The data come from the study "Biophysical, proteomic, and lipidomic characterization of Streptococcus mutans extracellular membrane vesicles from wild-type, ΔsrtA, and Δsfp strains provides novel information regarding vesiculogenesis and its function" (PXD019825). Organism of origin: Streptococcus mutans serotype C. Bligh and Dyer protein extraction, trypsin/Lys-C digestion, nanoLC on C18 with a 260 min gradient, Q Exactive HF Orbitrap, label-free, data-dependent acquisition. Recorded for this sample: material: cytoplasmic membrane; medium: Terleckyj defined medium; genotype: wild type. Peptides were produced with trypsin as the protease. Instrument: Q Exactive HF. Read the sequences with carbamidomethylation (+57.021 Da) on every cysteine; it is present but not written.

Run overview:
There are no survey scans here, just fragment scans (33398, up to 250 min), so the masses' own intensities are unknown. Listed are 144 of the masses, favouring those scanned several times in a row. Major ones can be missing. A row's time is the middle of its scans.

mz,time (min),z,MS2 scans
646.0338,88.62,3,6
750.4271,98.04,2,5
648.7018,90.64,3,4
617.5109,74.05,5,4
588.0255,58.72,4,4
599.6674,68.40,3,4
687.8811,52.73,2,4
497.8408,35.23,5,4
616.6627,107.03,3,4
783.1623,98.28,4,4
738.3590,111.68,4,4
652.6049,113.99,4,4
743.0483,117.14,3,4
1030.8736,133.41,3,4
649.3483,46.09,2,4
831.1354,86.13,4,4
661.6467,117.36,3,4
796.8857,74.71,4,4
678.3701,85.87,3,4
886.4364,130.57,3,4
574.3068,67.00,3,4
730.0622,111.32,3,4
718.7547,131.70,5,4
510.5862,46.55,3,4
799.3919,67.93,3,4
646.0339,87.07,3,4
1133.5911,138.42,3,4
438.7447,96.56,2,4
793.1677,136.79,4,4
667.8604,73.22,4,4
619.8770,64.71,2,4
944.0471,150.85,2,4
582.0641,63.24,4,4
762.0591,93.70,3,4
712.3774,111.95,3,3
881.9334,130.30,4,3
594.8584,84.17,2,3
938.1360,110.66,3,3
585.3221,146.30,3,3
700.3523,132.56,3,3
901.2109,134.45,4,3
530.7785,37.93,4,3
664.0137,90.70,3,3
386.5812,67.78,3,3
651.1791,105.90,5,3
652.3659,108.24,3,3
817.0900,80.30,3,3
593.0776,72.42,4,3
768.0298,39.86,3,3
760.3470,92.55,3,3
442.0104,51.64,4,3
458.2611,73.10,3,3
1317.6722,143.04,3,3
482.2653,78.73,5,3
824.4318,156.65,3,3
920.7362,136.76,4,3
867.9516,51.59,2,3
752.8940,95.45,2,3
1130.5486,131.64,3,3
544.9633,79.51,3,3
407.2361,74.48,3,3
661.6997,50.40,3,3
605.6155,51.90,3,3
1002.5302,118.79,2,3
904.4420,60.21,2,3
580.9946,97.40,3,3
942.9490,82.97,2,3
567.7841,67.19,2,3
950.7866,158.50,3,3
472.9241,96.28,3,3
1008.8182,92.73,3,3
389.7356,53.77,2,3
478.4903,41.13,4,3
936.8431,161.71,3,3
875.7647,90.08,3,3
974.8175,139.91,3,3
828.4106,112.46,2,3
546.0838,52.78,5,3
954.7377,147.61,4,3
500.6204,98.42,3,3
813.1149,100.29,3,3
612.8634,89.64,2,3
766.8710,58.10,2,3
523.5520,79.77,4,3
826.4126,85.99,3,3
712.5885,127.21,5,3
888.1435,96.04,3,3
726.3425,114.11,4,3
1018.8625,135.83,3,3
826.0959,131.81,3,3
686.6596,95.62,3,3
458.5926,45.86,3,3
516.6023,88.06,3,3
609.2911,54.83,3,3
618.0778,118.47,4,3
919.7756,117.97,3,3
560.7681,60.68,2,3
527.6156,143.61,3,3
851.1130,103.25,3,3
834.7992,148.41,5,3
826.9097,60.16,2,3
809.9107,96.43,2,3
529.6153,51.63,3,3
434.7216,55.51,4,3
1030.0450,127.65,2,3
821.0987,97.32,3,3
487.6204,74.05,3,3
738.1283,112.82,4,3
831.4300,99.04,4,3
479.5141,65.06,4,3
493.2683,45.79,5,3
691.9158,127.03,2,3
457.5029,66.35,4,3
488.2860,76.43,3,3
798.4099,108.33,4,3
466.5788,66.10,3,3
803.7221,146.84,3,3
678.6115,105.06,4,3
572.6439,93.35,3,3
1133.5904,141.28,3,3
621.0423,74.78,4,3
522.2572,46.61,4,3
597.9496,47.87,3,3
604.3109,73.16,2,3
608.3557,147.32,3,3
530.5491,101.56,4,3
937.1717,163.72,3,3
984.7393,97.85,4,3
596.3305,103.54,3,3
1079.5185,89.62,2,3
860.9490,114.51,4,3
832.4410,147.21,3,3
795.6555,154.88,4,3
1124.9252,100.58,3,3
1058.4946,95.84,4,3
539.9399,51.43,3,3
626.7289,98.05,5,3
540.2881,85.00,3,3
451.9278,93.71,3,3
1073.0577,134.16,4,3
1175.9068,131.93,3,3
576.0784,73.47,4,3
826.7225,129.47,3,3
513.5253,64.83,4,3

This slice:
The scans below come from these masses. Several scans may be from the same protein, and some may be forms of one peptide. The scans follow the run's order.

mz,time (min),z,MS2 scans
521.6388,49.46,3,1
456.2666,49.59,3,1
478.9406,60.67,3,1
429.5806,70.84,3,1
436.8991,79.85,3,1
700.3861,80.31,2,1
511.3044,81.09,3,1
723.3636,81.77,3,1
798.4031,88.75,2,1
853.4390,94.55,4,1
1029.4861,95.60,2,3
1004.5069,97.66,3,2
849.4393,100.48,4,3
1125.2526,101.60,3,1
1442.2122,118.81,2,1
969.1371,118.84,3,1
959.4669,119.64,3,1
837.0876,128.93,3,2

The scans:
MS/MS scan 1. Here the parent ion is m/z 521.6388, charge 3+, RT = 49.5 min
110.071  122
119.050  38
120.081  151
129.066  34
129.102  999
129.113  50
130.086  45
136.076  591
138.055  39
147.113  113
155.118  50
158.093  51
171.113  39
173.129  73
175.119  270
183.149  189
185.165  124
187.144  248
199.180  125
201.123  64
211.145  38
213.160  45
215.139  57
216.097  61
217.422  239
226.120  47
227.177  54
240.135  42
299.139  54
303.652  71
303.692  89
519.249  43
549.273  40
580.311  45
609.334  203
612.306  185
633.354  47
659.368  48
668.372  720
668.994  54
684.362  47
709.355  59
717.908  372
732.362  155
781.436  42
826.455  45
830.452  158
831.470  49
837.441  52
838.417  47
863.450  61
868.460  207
Fragment ions: y12++ 668.372, imm(Y) 136.076, y13++ 717.908, y1 175.119, y5 609.334, y7 837.441, y1-NH3 158.093, imm(R) 129.113, y12-H2O++ 659.368, b2-NH3 211.145
Ranking:
- KVAGTLRLDLASYR (fairly confident, 90%)
Source protein: ATP synthase subunit alpha (atpA, P95787)

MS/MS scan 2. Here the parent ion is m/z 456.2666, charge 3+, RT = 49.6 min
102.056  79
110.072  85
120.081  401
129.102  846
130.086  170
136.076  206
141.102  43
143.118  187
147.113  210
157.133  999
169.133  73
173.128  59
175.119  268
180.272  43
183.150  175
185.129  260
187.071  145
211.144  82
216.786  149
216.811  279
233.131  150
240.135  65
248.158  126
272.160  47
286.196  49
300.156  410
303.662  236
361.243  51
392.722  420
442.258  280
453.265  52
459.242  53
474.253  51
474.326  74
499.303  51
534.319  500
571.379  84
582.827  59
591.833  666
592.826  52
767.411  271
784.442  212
Fragment ions: a2 157.133, y11++ 591.833, y10++ 534.319, y7++ 392.722, b3 300.156, y8++ 442.258, y7-NH3 767.411, y1 175.119, b2 185.129, y7 784.442, internal-PI-CO 183.150, internal-DA 187.071, internal-PI 211.144, y11-H2O++ 582.827, a3 272.160
Ranking:
- AIDALVPIGRGQ(deam)R (leaning, 70%)
- other (doubtful, 30%)
Source protein: ATP synthase subunit alpha (atpA, P95787), if the peptide is right

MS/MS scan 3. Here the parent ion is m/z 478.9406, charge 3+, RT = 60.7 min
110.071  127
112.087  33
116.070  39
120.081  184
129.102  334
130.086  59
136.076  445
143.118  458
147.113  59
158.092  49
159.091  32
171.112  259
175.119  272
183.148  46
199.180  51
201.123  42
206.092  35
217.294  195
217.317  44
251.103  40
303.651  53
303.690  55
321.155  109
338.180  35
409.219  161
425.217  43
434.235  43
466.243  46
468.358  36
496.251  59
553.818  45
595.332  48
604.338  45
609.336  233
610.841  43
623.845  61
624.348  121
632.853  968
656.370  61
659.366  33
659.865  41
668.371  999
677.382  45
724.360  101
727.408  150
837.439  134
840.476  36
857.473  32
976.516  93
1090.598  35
Relative to scan 1, this peptide measures about 128.09 Da lighter. The peaks in common include that scan's y1, y5, y7 and y12++.
Fragment ions: y12++ 668.371, y11++ 632.853, a2 143.118, imm(Y) 136.076, y1 175.119, b2 171.112, y5 609.336, y7 837.439, y2-NH3 321.155, y6 724.360, y8-NH3 976.516, y11-H2O++ 623.845, y4 496.251, y1-NH3 158.092, y10-H2O++ 595.332, y9++ 553.818, y10++ 604.338, y3 425.217, y12-NH3++ 659.865, internal-SY 251.103, y2 338.180, imm(R-NH3) 112.087, y12-H2O++ 659.366
Ranking:
- VAGTLRLDLASYR (confident, 99%)
Source protein: ATP synthase subunit alpha (atpA, P95787)

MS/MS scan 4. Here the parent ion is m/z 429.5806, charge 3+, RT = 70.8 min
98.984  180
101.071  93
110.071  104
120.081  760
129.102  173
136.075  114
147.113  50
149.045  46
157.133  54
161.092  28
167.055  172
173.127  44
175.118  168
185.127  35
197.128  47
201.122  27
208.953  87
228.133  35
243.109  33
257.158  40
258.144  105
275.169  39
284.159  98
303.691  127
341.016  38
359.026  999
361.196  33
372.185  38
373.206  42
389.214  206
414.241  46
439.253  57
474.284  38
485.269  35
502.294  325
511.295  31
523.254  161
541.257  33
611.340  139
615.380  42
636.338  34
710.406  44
Fragment ions: y4 502.294, y3 389.214, y1-H2O 129.102, y2-NH3 258.144, b3-H2O 284.159, imm(Q) 101.071, y1 147.113, y5 615.380, b4 373.206, y2-H2O 257.158, y2 275.169, y3-NH3 372.185, y4-NH3 485.269, a2 161.092
Ranking:
- TSIAIDAIINQK (confident, 99%)
Source protein: ATP synthase subunit alpha (atpA, P95787)

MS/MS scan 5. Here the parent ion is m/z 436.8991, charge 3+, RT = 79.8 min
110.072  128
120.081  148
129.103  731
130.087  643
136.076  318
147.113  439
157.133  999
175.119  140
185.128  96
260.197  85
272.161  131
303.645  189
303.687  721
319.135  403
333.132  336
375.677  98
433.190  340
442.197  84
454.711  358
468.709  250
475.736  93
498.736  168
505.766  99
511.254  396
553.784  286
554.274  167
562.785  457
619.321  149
Fragment ions: a2 157.133, y1-H2O 129.103, y1-NH3 130.087, y10++ 562.785, y1 147.113, y10-H2O++ 553.784, y10-NH3++ 554.274, y11++ 619.321, internal-ISA 272.161, y9++ 505.766, b2 185.128, y2 260.197
Ranking:
- AINAQEISALIK + a calcium ion in place of two protons (+37.947 Da) (site open) (tentative, 40%)
- other (tentative, 60%)
Source protein: ATP synthase subunit alpha (atpA, P95787), if the peptide is right

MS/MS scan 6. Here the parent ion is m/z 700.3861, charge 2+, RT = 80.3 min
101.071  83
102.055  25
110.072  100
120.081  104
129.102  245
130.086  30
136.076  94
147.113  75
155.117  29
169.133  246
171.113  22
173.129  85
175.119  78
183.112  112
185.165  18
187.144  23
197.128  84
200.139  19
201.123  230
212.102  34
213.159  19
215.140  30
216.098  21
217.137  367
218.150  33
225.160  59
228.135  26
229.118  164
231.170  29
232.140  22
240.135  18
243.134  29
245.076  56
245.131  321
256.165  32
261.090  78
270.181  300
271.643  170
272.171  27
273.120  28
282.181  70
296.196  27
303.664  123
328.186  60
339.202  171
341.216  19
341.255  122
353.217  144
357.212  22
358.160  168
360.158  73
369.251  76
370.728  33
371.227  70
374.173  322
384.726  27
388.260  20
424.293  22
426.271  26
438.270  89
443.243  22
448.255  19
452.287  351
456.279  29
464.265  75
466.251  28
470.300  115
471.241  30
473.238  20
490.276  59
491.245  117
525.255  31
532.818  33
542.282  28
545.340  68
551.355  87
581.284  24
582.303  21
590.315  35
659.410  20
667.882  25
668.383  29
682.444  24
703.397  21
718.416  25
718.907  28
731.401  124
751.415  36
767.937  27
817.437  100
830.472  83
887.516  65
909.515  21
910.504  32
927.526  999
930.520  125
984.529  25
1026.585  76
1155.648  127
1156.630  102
Fragment ions: y9 927.526, a2 217.137, b3 374.173, b2 245.131, internal-VPVG 353.217, y11 1155.648, y7 731.401, y8 830.472, y1 175.119, y10 1026.585, y9++ 464.265, internal-MEV 360.158, internal-SLIG 371.227, y5 545.340, y9-NH3 910.504, internal-VPV 296.196, imm(E) 102.055, y2 232.140, y9-H2O 909.515, b4 473.238
Ranking:
- IMEVPVGQ(deam)SLIGR (confident, 98%)
Source protein: ATP synthase subunit alpha (atpA, P95787)

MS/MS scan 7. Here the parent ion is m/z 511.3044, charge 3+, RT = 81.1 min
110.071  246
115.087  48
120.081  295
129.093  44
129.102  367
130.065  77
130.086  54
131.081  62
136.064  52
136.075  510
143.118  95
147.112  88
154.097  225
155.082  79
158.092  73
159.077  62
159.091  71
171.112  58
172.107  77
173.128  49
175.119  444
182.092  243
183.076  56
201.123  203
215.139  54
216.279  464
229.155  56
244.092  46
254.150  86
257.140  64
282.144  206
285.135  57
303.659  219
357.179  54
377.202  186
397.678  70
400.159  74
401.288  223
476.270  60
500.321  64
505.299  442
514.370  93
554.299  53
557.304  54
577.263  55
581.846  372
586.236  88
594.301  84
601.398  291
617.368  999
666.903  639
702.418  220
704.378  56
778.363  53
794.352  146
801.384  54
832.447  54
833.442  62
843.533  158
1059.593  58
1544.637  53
Fragment ions: y10++ 617.368, y11++ 666.903, imm(Y) 136.075, y1 175.119, prec-H2O+++ 505.299, y9++ 581.846, y5 601.398, b2-H2O 182.092, y3 401.288, y12++ 702.418, b3-NH3 282.144, internal-LS 201.123, y7 843.533, internal-AV-CO 143.118, y4 514.370, a2 172.107, y1-NH3 158.092, y8++ 500.321, internal-AV 171.112, b2-NH3 183.076, b10-H2O++ 557.304, b7-NH3 801.384, internal-LS-CO 173.128
Ranking:
- QAVAYRELSLLLR (confident, 99%)
Source protein: ATP synthase subunit alpha (atpA, P95787)
Likely co-fragmented peptide: HFDWLGADIVTEK, 3+, precursor 510.92. Ions: y1 147.112, b2 285.135, y3 377.202, b3 400.159, y4 476.270, b4 586.236, y6 704.378

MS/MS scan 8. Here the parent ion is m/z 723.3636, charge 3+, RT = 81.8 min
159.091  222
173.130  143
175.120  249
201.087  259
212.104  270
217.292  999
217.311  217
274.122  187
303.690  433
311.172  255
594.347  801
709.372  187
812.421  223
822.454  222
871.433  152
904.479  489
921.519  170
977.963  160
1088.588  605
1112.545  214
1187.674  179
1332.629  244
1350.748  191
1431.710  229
Fragment ions: y11++ 594.347, y10 1088.588, y8 904.479, y1 175.120, y14++ 812.421, y12 1350.748, y11 1187.674
Ranking:
- GQDMICIYVAIGQKESTVR (fairly confident, 90%)
Source protein: ATP synthase subunit alpha (atpA, P95787)

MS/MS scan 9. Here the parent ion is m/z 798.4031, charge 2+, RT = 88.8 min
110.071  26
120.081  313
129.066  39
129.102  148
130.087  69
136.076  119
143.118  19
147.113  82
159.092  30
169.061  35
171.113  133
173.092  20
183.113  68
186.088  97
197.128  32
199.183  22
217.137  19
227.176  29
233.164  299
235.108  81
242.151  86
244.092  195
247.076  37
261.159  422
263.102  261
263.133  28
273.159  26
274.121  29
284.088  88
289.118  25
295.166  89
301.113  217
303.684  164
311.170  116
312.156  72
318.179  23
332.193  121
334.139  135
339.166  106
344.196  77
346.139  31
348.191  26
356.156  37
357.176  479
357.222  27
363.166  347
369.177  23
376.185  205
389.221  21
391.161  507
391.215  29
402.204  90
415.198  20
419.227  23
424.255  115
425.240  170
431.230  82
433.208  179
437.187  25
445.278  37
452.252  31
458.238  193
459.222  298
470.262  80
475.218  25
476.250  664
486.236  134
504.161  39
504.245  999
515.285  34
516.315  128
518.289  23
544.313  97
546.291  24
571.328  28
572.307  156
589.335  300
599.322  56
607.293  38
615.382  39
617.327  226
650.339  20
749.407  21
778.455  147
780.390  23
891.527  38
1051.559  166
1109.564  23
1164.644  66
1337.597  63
Compared with scan 8, the neutral mass is about 572.28 Da lighter. Shifted by that mass: that scan's y8 to 332.193 (y3 here), y10 to 516.315 (y5 here), y11 to 615.382 (y6 here), y12 to 778.455 (y7 here).
Fragment ions: b3 301.113, y9 1051.559, y1-H2O 129.102, y7 778.455, y5 516.315, y3 332.193, imm(Y) 136.076, b2 186.088, b3-NH3 284.088, y1 147.113, y1-NH3 130.087, y10 1164.644, y6 615.382, y8 891.527, y4 445.278, b2-NH3 169.061
Ranking:
- GQDMICIYVAIGQK (fairly confident, 90%)
Source protein: ATP synthase subunit alpha (atpA, P95787)

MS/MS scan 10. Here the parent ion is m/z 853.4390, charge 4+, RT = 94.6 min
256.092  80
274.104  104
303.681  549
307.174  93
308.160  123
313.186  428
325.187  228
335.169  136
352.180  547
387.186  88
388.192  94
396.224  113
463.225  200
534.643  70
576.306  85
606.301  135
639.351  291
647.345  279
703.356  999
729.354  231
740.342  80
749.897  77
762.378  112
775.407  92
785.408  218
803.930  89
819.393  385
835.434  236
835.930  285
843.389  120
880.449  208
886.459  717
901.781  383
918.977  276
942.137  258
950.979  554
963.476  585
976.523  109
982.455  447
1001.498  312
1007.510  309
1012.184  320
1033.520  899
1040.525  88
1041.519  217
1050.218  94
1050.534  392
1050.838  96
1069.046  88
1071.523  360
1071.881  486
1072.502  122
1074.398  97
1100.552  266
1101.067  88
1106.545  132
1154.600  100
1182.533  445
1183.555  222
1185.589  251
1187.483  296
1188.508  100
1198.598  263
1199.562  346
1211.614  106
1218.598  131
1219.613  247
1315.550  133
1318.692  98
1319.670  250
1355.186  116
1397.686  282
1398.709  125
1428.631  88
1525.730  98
Fragment ions: y6 703.356, y30+++ 1033.520, y17++ 886.459, y28+++ 963.476, y18++ 950.979, y6++ 352.180, b3 313.186, y26+++ 901.781, y31+++ 1071.523, y19++ 1007.510, y6-CH4SO 639.351, y16++ 835.930, b14 1397.686, y18-CH4SO++ 918.977, y21++ 1100.552, y23++ 1185.589, internal-NPL 325.187, y15++ 785.408, b10 1041.519, y5 606.301, internal-PLGQ 396.224, y16-CH4SO++ 803.930, y14++ 749.897
Ranking:
- VVNPLGQPVDGLGEIETTATRPVEAAAPGVM(ox)QR, carrying a sodium ion in place of a proton (+21.982 Da) at an undetermined site (tentative, 40%)
- other (tentative, 60%)
Source protein: ATP synthase subunit alpha (atpA, P95787), if the peptide is right

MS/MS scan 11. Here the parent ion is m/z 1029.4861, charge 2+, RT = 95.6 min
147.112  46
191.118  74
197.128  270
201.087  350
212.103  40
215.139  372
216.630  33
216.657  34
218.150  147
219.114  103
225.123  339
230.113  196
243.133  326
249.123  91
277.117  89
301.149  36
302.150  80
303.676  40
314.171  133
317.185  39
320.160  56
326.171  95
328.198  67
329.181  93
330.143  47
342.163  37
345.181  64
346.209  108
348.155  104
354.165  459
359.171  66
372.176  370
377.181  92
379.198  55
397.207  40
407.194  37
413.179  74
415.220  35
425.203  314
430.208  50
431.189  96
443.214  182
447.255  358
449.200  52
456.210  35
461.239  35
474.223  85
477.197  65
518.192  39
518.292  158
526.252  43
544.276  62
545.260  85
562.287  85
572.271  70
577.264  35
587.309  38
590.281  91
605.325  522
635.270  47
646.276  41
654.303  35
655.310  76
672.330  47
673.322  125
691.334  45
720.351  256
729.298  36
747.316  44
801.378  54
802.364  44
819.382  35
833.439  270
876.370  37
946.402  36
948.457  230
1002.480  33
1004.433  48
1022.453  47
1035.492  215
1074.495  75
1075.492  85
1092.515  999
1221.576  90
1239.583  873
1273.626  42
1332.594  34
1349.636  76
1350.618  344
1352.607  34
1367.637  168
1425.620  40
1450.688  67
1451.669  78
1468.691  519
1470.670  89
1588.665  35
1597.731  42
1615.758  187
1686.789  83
Fragment ions: y11 1092.515, y12 1239.583, y6 605.325, y14 1468.691, b3-H2O 354.165, a2 215.139, b3 372.176, y4 447.255, internal-EA 201.087, y13-NH3 1350.618, b2-H2O 225.123, b2 243.133, b4-H2O 425.203, y8 833.439, y7 720.351, y9 948.457, y10 1035.492, internal-TQ 230.113, y15 1615.758, b4 443.214, y13 1367.637, y5 518.292, y2 218.150, internal-LEA 314.171, b6-H2O 673.322, y3 346.209, internal-EAF 348.155, internal-AF 219.114, y3-NH3 329.181, internal-FTQ 377.181, internal-FT 249.123, b5 590.281, y12-H2O 1221.576, a5 562.287, y11-NH3 1075.492, y16 1686.789, internal-AFT-H2O 302.150, y14-NH3 1451.669, y13-H2O 1349.636, y11-H2O 1074.495, internal-AF-CO 191.118, b5-H2O 572.271, y14-H2O 1450.688, y3-H2O 328.198, internal-FTQ-H2O 359.171, internal-AFT 320.160, b7-H2O 801.378, internal-EAFT 449.200, internal-EAF-H2O 330.143, y1 147.112, b6 691.334, b7-NH3 802.364, internal-TQ-H2O 212.103, y6-H2O 587.309, internal-ATQ 301.149, b7 819.382, a4 415.220, internal-LEAF 461.239
Ranking:
- ELEAFTQFGSDLDSATQAK (confident, 99%)
Source protein: ATP synthase subunit alpha (atpA, P95787)

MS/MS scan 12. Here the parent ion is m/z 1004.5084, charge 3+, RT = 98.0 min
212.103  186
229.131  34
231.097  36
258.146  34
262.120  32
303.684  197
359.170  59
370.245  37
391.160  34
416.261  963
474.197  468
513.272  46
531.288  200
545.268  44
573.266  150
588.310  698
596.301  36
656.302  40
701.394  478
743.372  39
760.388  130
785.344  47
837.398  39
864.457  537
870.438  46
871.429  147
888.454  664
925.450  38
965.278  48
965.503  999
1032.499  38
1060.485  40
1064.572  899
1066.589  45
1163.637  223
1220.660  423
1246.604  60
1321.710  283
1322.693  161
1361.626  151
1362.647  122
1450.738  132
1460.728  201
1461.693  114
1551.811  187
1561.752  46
Fragment ions: y9 965.503, y4 416.261, y10 1064.572, y6 588.310, b7 888.454, y8 864.457, y7 701.394, internal-PNFD 474.197, y12 1220.660, y13 1321.710, y11 1163.637, b12 1460.728, y5 531.288, y15 1551.811, internal-PN 212.103, internal-PNFDV 573.266, b7-NH3 871.429, y14 1450.738, internal-PNF 359.170, b7-H2O 870.438, b13 1561.752, y5-H2O 513.272, b14-NH3++ 837.398, b6-NH3 743.372, b3 370.245, internal-TE 231.097, b5-NH3 596.301, internal-ENF 391.160, y2-NH3 229.131, internal-TGV 258.146, internal-NF 262.120
Ranking:
- KQIENFQPNFDVTETGVVTYIGDGIAR (confident, 99%)
Source protein: ATP synthase subunit alpha (atpA, P95787)

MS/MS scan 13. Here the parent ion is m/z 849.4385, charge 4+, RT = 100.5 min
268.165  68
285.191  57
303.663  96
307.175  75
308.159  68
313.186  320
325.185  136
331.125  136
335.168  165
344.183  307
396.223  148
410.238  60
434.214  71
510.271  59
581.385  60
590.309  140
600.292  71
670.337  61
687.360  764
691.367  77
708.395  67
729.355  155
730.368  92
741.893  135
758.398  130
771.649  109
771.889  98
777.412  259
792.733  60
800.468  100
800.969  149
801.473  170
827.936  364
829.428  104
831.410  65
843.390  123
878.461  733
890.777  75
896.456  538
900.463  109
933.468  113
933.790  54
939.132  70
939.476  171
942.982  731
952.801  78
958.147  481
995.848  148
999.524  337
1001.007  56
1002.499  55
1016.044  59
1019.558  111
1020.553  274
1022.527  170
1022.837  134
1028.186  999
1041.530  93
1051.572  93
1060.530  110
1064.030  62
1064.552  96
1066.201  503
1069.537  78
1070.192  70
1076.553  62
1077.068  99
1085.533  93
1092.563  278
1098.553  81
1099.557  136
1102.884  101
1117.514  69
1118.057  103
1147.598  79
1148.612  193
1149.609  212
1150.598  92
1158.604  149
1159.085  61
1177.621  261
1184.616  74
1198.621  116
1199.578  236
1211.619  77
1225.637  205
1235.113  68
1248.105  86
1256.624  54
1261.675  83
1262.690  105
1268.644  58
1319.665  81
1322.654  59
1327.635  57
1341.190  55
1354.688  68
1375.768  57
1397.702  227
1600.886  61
Fragment ions: y30+++ 1028.186, y6 687.360, y17++ 878.461, y18++ 942.982, y26+++ 896.456, y31+++ 1066.201, y28+++ 958.147, y16++ 827.936, y19++ 999.524, b3 313.186, y6++ 344.183, y21++ 1092.563, y23++ 1177.621, y15++ 777.412, b14 1397.702, y12 1225.637, internal-PLGQ 396.223, y29+++ 995.848, y5 590.309, internal-NPL 325.185, y14++ 741.893, y7 758.398, y9 900.463, y8 829.428, b10 1041.530, b11 1098.553, y13++ 691.367, b12 1211.619, y3 434.214, y27+++ 939.132, internal-PLG 268.165, b27++ 1354.688, b7 708.395, b21-H2O++ 1076.553, y20++ 1064.030, y6-NH3 670.337, b4 410.238, b13 1268.644, a3 285.191
Ranking:
- VVNPLGQPVDGLGEIETTATRPVEAAAPGVMQR with a sodium ion in place of a proton (+21.982 Da) (unlocalised) (fairly confident, 90%)
Source protein: ATP synthase subunit alpha (atpA, P95787)

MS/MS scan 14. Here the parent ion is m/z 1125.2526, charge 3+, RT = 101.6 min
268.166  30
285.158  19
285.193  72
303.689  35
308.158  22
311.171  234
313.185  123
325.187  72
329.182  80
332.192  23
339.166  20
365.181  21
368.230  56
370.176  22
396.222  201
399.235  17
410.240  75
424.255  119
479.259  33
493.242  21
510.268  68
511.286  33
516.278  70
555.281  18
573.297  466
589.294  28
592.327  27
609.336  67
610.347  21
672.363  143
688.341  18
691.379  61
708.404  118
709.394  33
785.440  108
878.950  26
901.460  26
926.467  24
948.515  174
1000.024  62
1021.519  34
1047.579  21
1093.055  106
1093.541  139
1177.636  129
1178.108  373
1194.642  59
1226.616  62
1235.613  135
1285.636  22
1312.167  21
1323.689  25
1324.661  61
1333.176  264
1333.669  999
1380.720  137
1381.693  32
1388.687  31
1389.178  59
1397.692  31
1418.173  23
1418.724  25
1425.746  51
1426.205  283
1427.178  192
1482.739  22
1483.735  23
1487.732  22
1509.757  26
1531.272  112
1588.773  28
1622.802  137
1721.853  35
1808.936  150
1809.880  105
Relative to scan 13, this peptide measures about 20.99 Da lighter. Shared peaks include that scan's b3, b4 and b7.
Fragment ions: y26++ 1333.669, y23++ 1178.108, y28++ 1426.205, internal-VNP 311.171, internal-PLGQ 396.222, y24++ 1235.613, b3 313.185, internal-VNPL 424.255, b7 708.404, y30++ 1531.272, y21++ 1093.055, b4 410.240, internal-NPL 325.187, a3 285.193, y19++ 1000.024, y12 1226.616, b7-NH3 691.379, y26-H2O++ 1324.661, y27-NH3++ 1389.178, y27-H2O++ 1388.687, y27++ 1397.692, internal-PLG 268.166, y9 901.460, y17++ 878.950, y29++ 1482.739, y6 688.341
Ranking:
- VVNPLGQPVDGLGEIETTATRPVEAAAPGVMQ(deam)R (leaning, 80%)
- other (doubtful, 20%)
Source protein: ATP synthase subunit alpha (atpA, P95787), if the peptide is right

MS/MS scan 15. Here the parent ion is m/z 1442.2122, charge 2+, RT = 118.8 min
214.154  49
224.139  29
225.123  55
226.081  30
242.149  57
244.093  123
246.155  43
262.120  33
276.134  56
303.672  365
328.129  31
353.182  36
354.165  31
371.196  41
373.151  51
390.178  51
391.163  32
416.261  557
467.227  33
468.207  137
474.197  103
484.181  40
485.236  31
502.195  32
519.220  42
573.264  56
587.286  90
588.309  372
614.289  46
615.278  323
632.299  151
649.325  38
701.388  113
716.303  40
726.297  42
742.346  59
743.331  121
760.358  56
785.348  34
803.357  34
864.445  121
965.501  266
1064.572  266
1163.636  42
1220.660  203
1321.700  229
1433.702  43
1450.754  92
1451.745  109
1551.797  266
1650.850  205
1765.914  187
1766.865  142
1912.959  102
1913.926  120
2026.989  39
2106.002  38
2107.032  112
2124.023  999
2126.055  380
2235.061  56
Against scan 12, this peptide measures about 128.09 Da lighter. Recurring here: that scan's y8, y9, y10, y11, y12, y13, y14 and y15. Shifted by that mass: that scan's b3 to 242.149 (b2 here), b7 to 760.358 (b6 here).
Fragment ions: y20 2124.023, y4 416.261, y6 588.309, b5-NH3 615.278, y10 1064.572, y15 1551.797, y9 965.501, y13 1321.700, y16 1650.850, y12 1220.660, y17 1765.914, b5 632.299, b4-NH3 468.207, internal-EN 244.093, y8 864.445, b6-NH3 743.331, y7 701.388, y20-NH3 2107.032, y14 iso1 1451.745, internal-PNFD 474.197, y18 1912.959, y14 1450.754, b6-H2O 742.346, b2 242.149, y21-NH3 2235.061, internal-PNFDV 573.264, b6 760.358, internal-FQ 276.134, b2-NH3 225.123, internal-NFQ 390.178, a2 214.154, b5-H2O 614.289, y2 246.155, prec-NH3++ 1433.702, y11 1163.636, internal-ENFQ 519.220, b3 371.196, y19 2026.989, b3-H2O 353.182, b4-H2O 467.227, internal-NF 262.120, b3-NH3 354.165, b4 485.236, internal-EN-H2O 226.081, b2-H2O 224.139
Ranking:
- QIENFQPNFDVTETGVVTYIGDGIAR (confident, 99%)
Source protein: ATP synthase subunit alpha (atpA, P95787)

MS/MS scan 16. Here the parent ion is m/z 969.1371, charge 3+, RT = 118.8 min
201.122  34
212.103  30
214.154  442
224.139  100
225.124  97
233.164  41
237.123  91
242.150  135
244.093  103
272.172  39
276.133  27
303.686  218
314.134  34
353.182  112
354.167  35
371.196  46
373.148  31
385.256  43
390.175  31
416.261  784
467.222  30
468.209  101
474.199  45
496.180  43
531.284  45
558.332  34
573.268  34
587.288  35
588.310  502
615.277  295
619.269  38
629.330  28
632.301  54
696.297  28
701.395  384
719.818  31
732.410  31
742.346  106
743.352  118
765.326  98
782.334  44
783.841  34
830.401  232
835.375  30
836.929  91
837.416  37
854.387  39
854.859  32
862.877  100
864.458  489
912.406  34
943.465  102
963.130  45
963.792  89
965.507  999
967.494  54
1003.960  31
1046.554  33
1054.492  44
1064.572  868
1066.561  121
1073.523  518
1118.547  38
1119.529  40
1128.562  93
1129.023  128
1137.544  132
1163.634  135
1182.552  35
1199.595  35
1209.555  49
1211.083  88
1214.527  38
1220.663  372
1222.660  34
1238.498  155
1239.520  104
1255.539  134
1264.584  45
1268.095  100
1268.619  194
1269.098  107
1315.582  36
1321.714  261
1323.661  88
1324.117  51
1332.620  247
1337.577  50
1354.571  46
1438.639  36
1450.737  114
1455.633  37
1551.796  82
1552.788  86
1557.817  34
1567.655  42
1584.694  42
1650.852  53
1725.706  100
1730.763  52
Against scan 15, the neutral mass is about 21.98 Da heavier. Shared peaks include scan 15's y9, y10, y11, y12, y13, y14, y15 and y16.
Fragment ions: y9 965.507, y10 1064.572, y4 416.261, y20++ 1073.523, y6 588.310, y8 864.458, a2 214.154, y7 701.395, y12 1220.663, b5-NH3 615.277, y13 1321.714, y24++ 1332.620, b10-NH3 1238.498, y11 1163.634, b2 242.150, b10 1255.539, y21++ 1137.544, y21-NH3++ 1129.023, y14 1450.737, b3-H2O 353.182, b6-H2O 742.346, internal-EN 244.093, b4-NH3 468.209, y23++ 1268.095, b2-H2O 224.139, b15-NH3 1725.706, b2-NH3 225.124, y21-H2O++ 1128.562, y22++ 1211.083, y15 iso1 1552.788, y15 1551.796, b5 632.301, y16 1650.852, y24-NH3++ 1324.117, b11-NH3 1337.577, b3 371.196, prec-H2O+++ 963.130, y5 531.284, internal-PNFD(na) 496.180, b13-NH3 1567.655, b13 1584.694, b9 1118.547, b12 1455.633, b12-NH3 1438.639, b3-NH3 354.167, internal-VT 201.122, y10-H2O 1046.554, internal-NFQ 390.175, internal-PN 212.103, b4-H2O 467.222, internal-PNFD(na)VT 696.297, internal-FQ 276.133
Ranking:
- QIENFQPNFDVTETGVVTYIGDGIAR and a sodium ion in place of a proton (+21.982 Da), position not fixed by the fragments (fairly confident, 90%)
Source protein: ATP synthase subunit alpha (atpA, P95787)

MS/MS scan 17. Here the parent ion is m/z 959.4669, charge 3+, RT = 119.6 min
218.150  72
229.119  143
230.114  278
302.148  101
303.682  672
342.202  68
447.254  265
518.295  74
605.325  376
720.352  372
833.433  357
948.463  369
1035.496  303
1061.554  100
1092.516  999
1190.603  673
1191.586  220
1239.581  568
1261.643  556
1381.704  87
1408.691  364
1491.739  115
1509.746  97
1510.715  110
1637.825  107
Relative to scan 11, this peptide measures about 818.42 Da heavier. The peaks in common include scan 11's y4, y5, y6, y7, y8, y10, y11 and y12. Shifted by that mass: scan 11's b2 to 1061.554 (b9 here), b3 to 1190.603 (b10 here), b4 to 1261.643 (b11 here), b5 to 1408.691 (b12 here), b6 to 1509.746 (b13 here).
Fragment ions: y11 1092.516, b10 1190.603, y12 1239.581, b11 1261.643, y6 605.325, y7 720.352, b8 948.463, b12 1408.691, y8 833.433, y10 1035.496, internal-TQ 230.114, y4 447.254, b2 229.119, b13-H2O 1491.739, b14 1637.825, b9 1061.554, b13 1509.746, y5 518.295, y2 218.150, b3 342.202
Ranking:
- LDLASYRELEAFTQFGSDLDSATQAK (confident, 99%)
Source protein: ATP synthase subunit alpha (atpA, P95787)

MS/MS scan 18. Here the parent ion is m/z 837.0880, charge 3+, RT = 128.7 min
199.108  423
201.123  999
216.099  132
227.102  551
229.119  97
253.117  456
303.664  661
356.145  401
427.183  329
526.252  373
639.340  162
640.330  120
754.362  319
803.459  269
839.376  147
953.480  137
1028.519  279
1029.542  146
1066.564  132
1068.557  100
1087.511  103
Fragment ions: a2 201.123, y2 253.117, internal-PEE 356.145, internal-PEEAV 526.252, internal-PEEA 427.183, b7 754.362, b12-NH3++ 639.340, y7 839.376, y9 1087.511, b2 229.119
Ranking:
- DLPEEAVLDKAIQTFKDQSQFS (tentative, 60%)
- other (tentative, 40%)
Source protein: ATP synthase subunit alpha (atpA, P95787), if the peptide is right

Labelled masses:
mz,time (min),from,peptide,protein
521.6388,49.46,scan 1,KVAGTLRLDLASYR,atpA
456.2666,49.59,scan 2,AIDALVPIGRGQ(deam)R (uncertain),"atpA, if the peptide is right"
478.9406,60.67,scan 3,VAGTLRLDLASYR,atpA
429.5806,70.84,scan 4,TSIAIDAIINQK,atpA
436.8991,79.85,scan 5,AINAQEISALIK with a calcium ion in place of two protons (+37.947 Da); the site is not settled (only a guess),"atpA, if the peptide is right"
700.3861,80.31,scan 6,IMEVPVGQ(deam)SLIGR,atpA
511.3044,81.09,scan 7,QAVAYRELSLLLR,atpA
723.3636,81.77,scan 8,GQDMICIYVAIGQKESTVR,atpA
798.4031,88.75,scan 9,GQDMICIYVAIGQK,atpA
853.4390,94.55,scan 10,VVNPLGQPVDGLGEIETTATRPVEAAAPGVM(ox)QR + a sodium ion in place of a proton (+21.982 Da) (site open) (only a guess),"atpA, if the peptide is right"
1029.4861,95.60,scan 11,ELEAFTQFGSDLDSATQAK,atpA
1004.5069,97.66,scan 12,KQIENFQPNFDVTETGVVTYIGDGIAR,atpA
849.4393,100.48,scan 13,"VVNPLGQPVDGLGEIETTATRPVEAAAPGVMQR, carrying a sodium ion in place of a proton (+21.982 Da) at an undetermined site",atpA
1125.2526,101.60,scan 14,VVNPLGQPVDGLGEIETTATRPVEAAAPGVMQ(deam)R (uncertain),"atpA, if the peptide is right"
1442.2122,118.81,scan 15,QIENFQPNFDVTETGVVTYIGDGIAR,atpA
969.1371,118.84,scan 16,"QIENFQPNFDVTETGVVTYIGDGIAR, carrying a sodium ion in place of a proton (+21.982 Da) at an undetermined site",atpA
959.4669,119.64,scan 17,LDLASYRELEAFTQFGSDLDSATQAK,atpA
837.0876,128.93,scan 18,DLPEEAVLDKAIQTFKDQSQFS (uncertain),"atpA, if the peptide is right"

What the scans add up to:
- Scans 1, 3, 4, 6, 7, 8, 9, 11, 12, 13, 15, 16 and 17: 12 peptides of ATP synthase subunit alpha (atpA, P95787). These scans cover residues 14-40, 94-139, 176-206, 266-278 and 377-409 of its 501 residues. Scans 2, 5, 10, 14 and 18 may belong here too.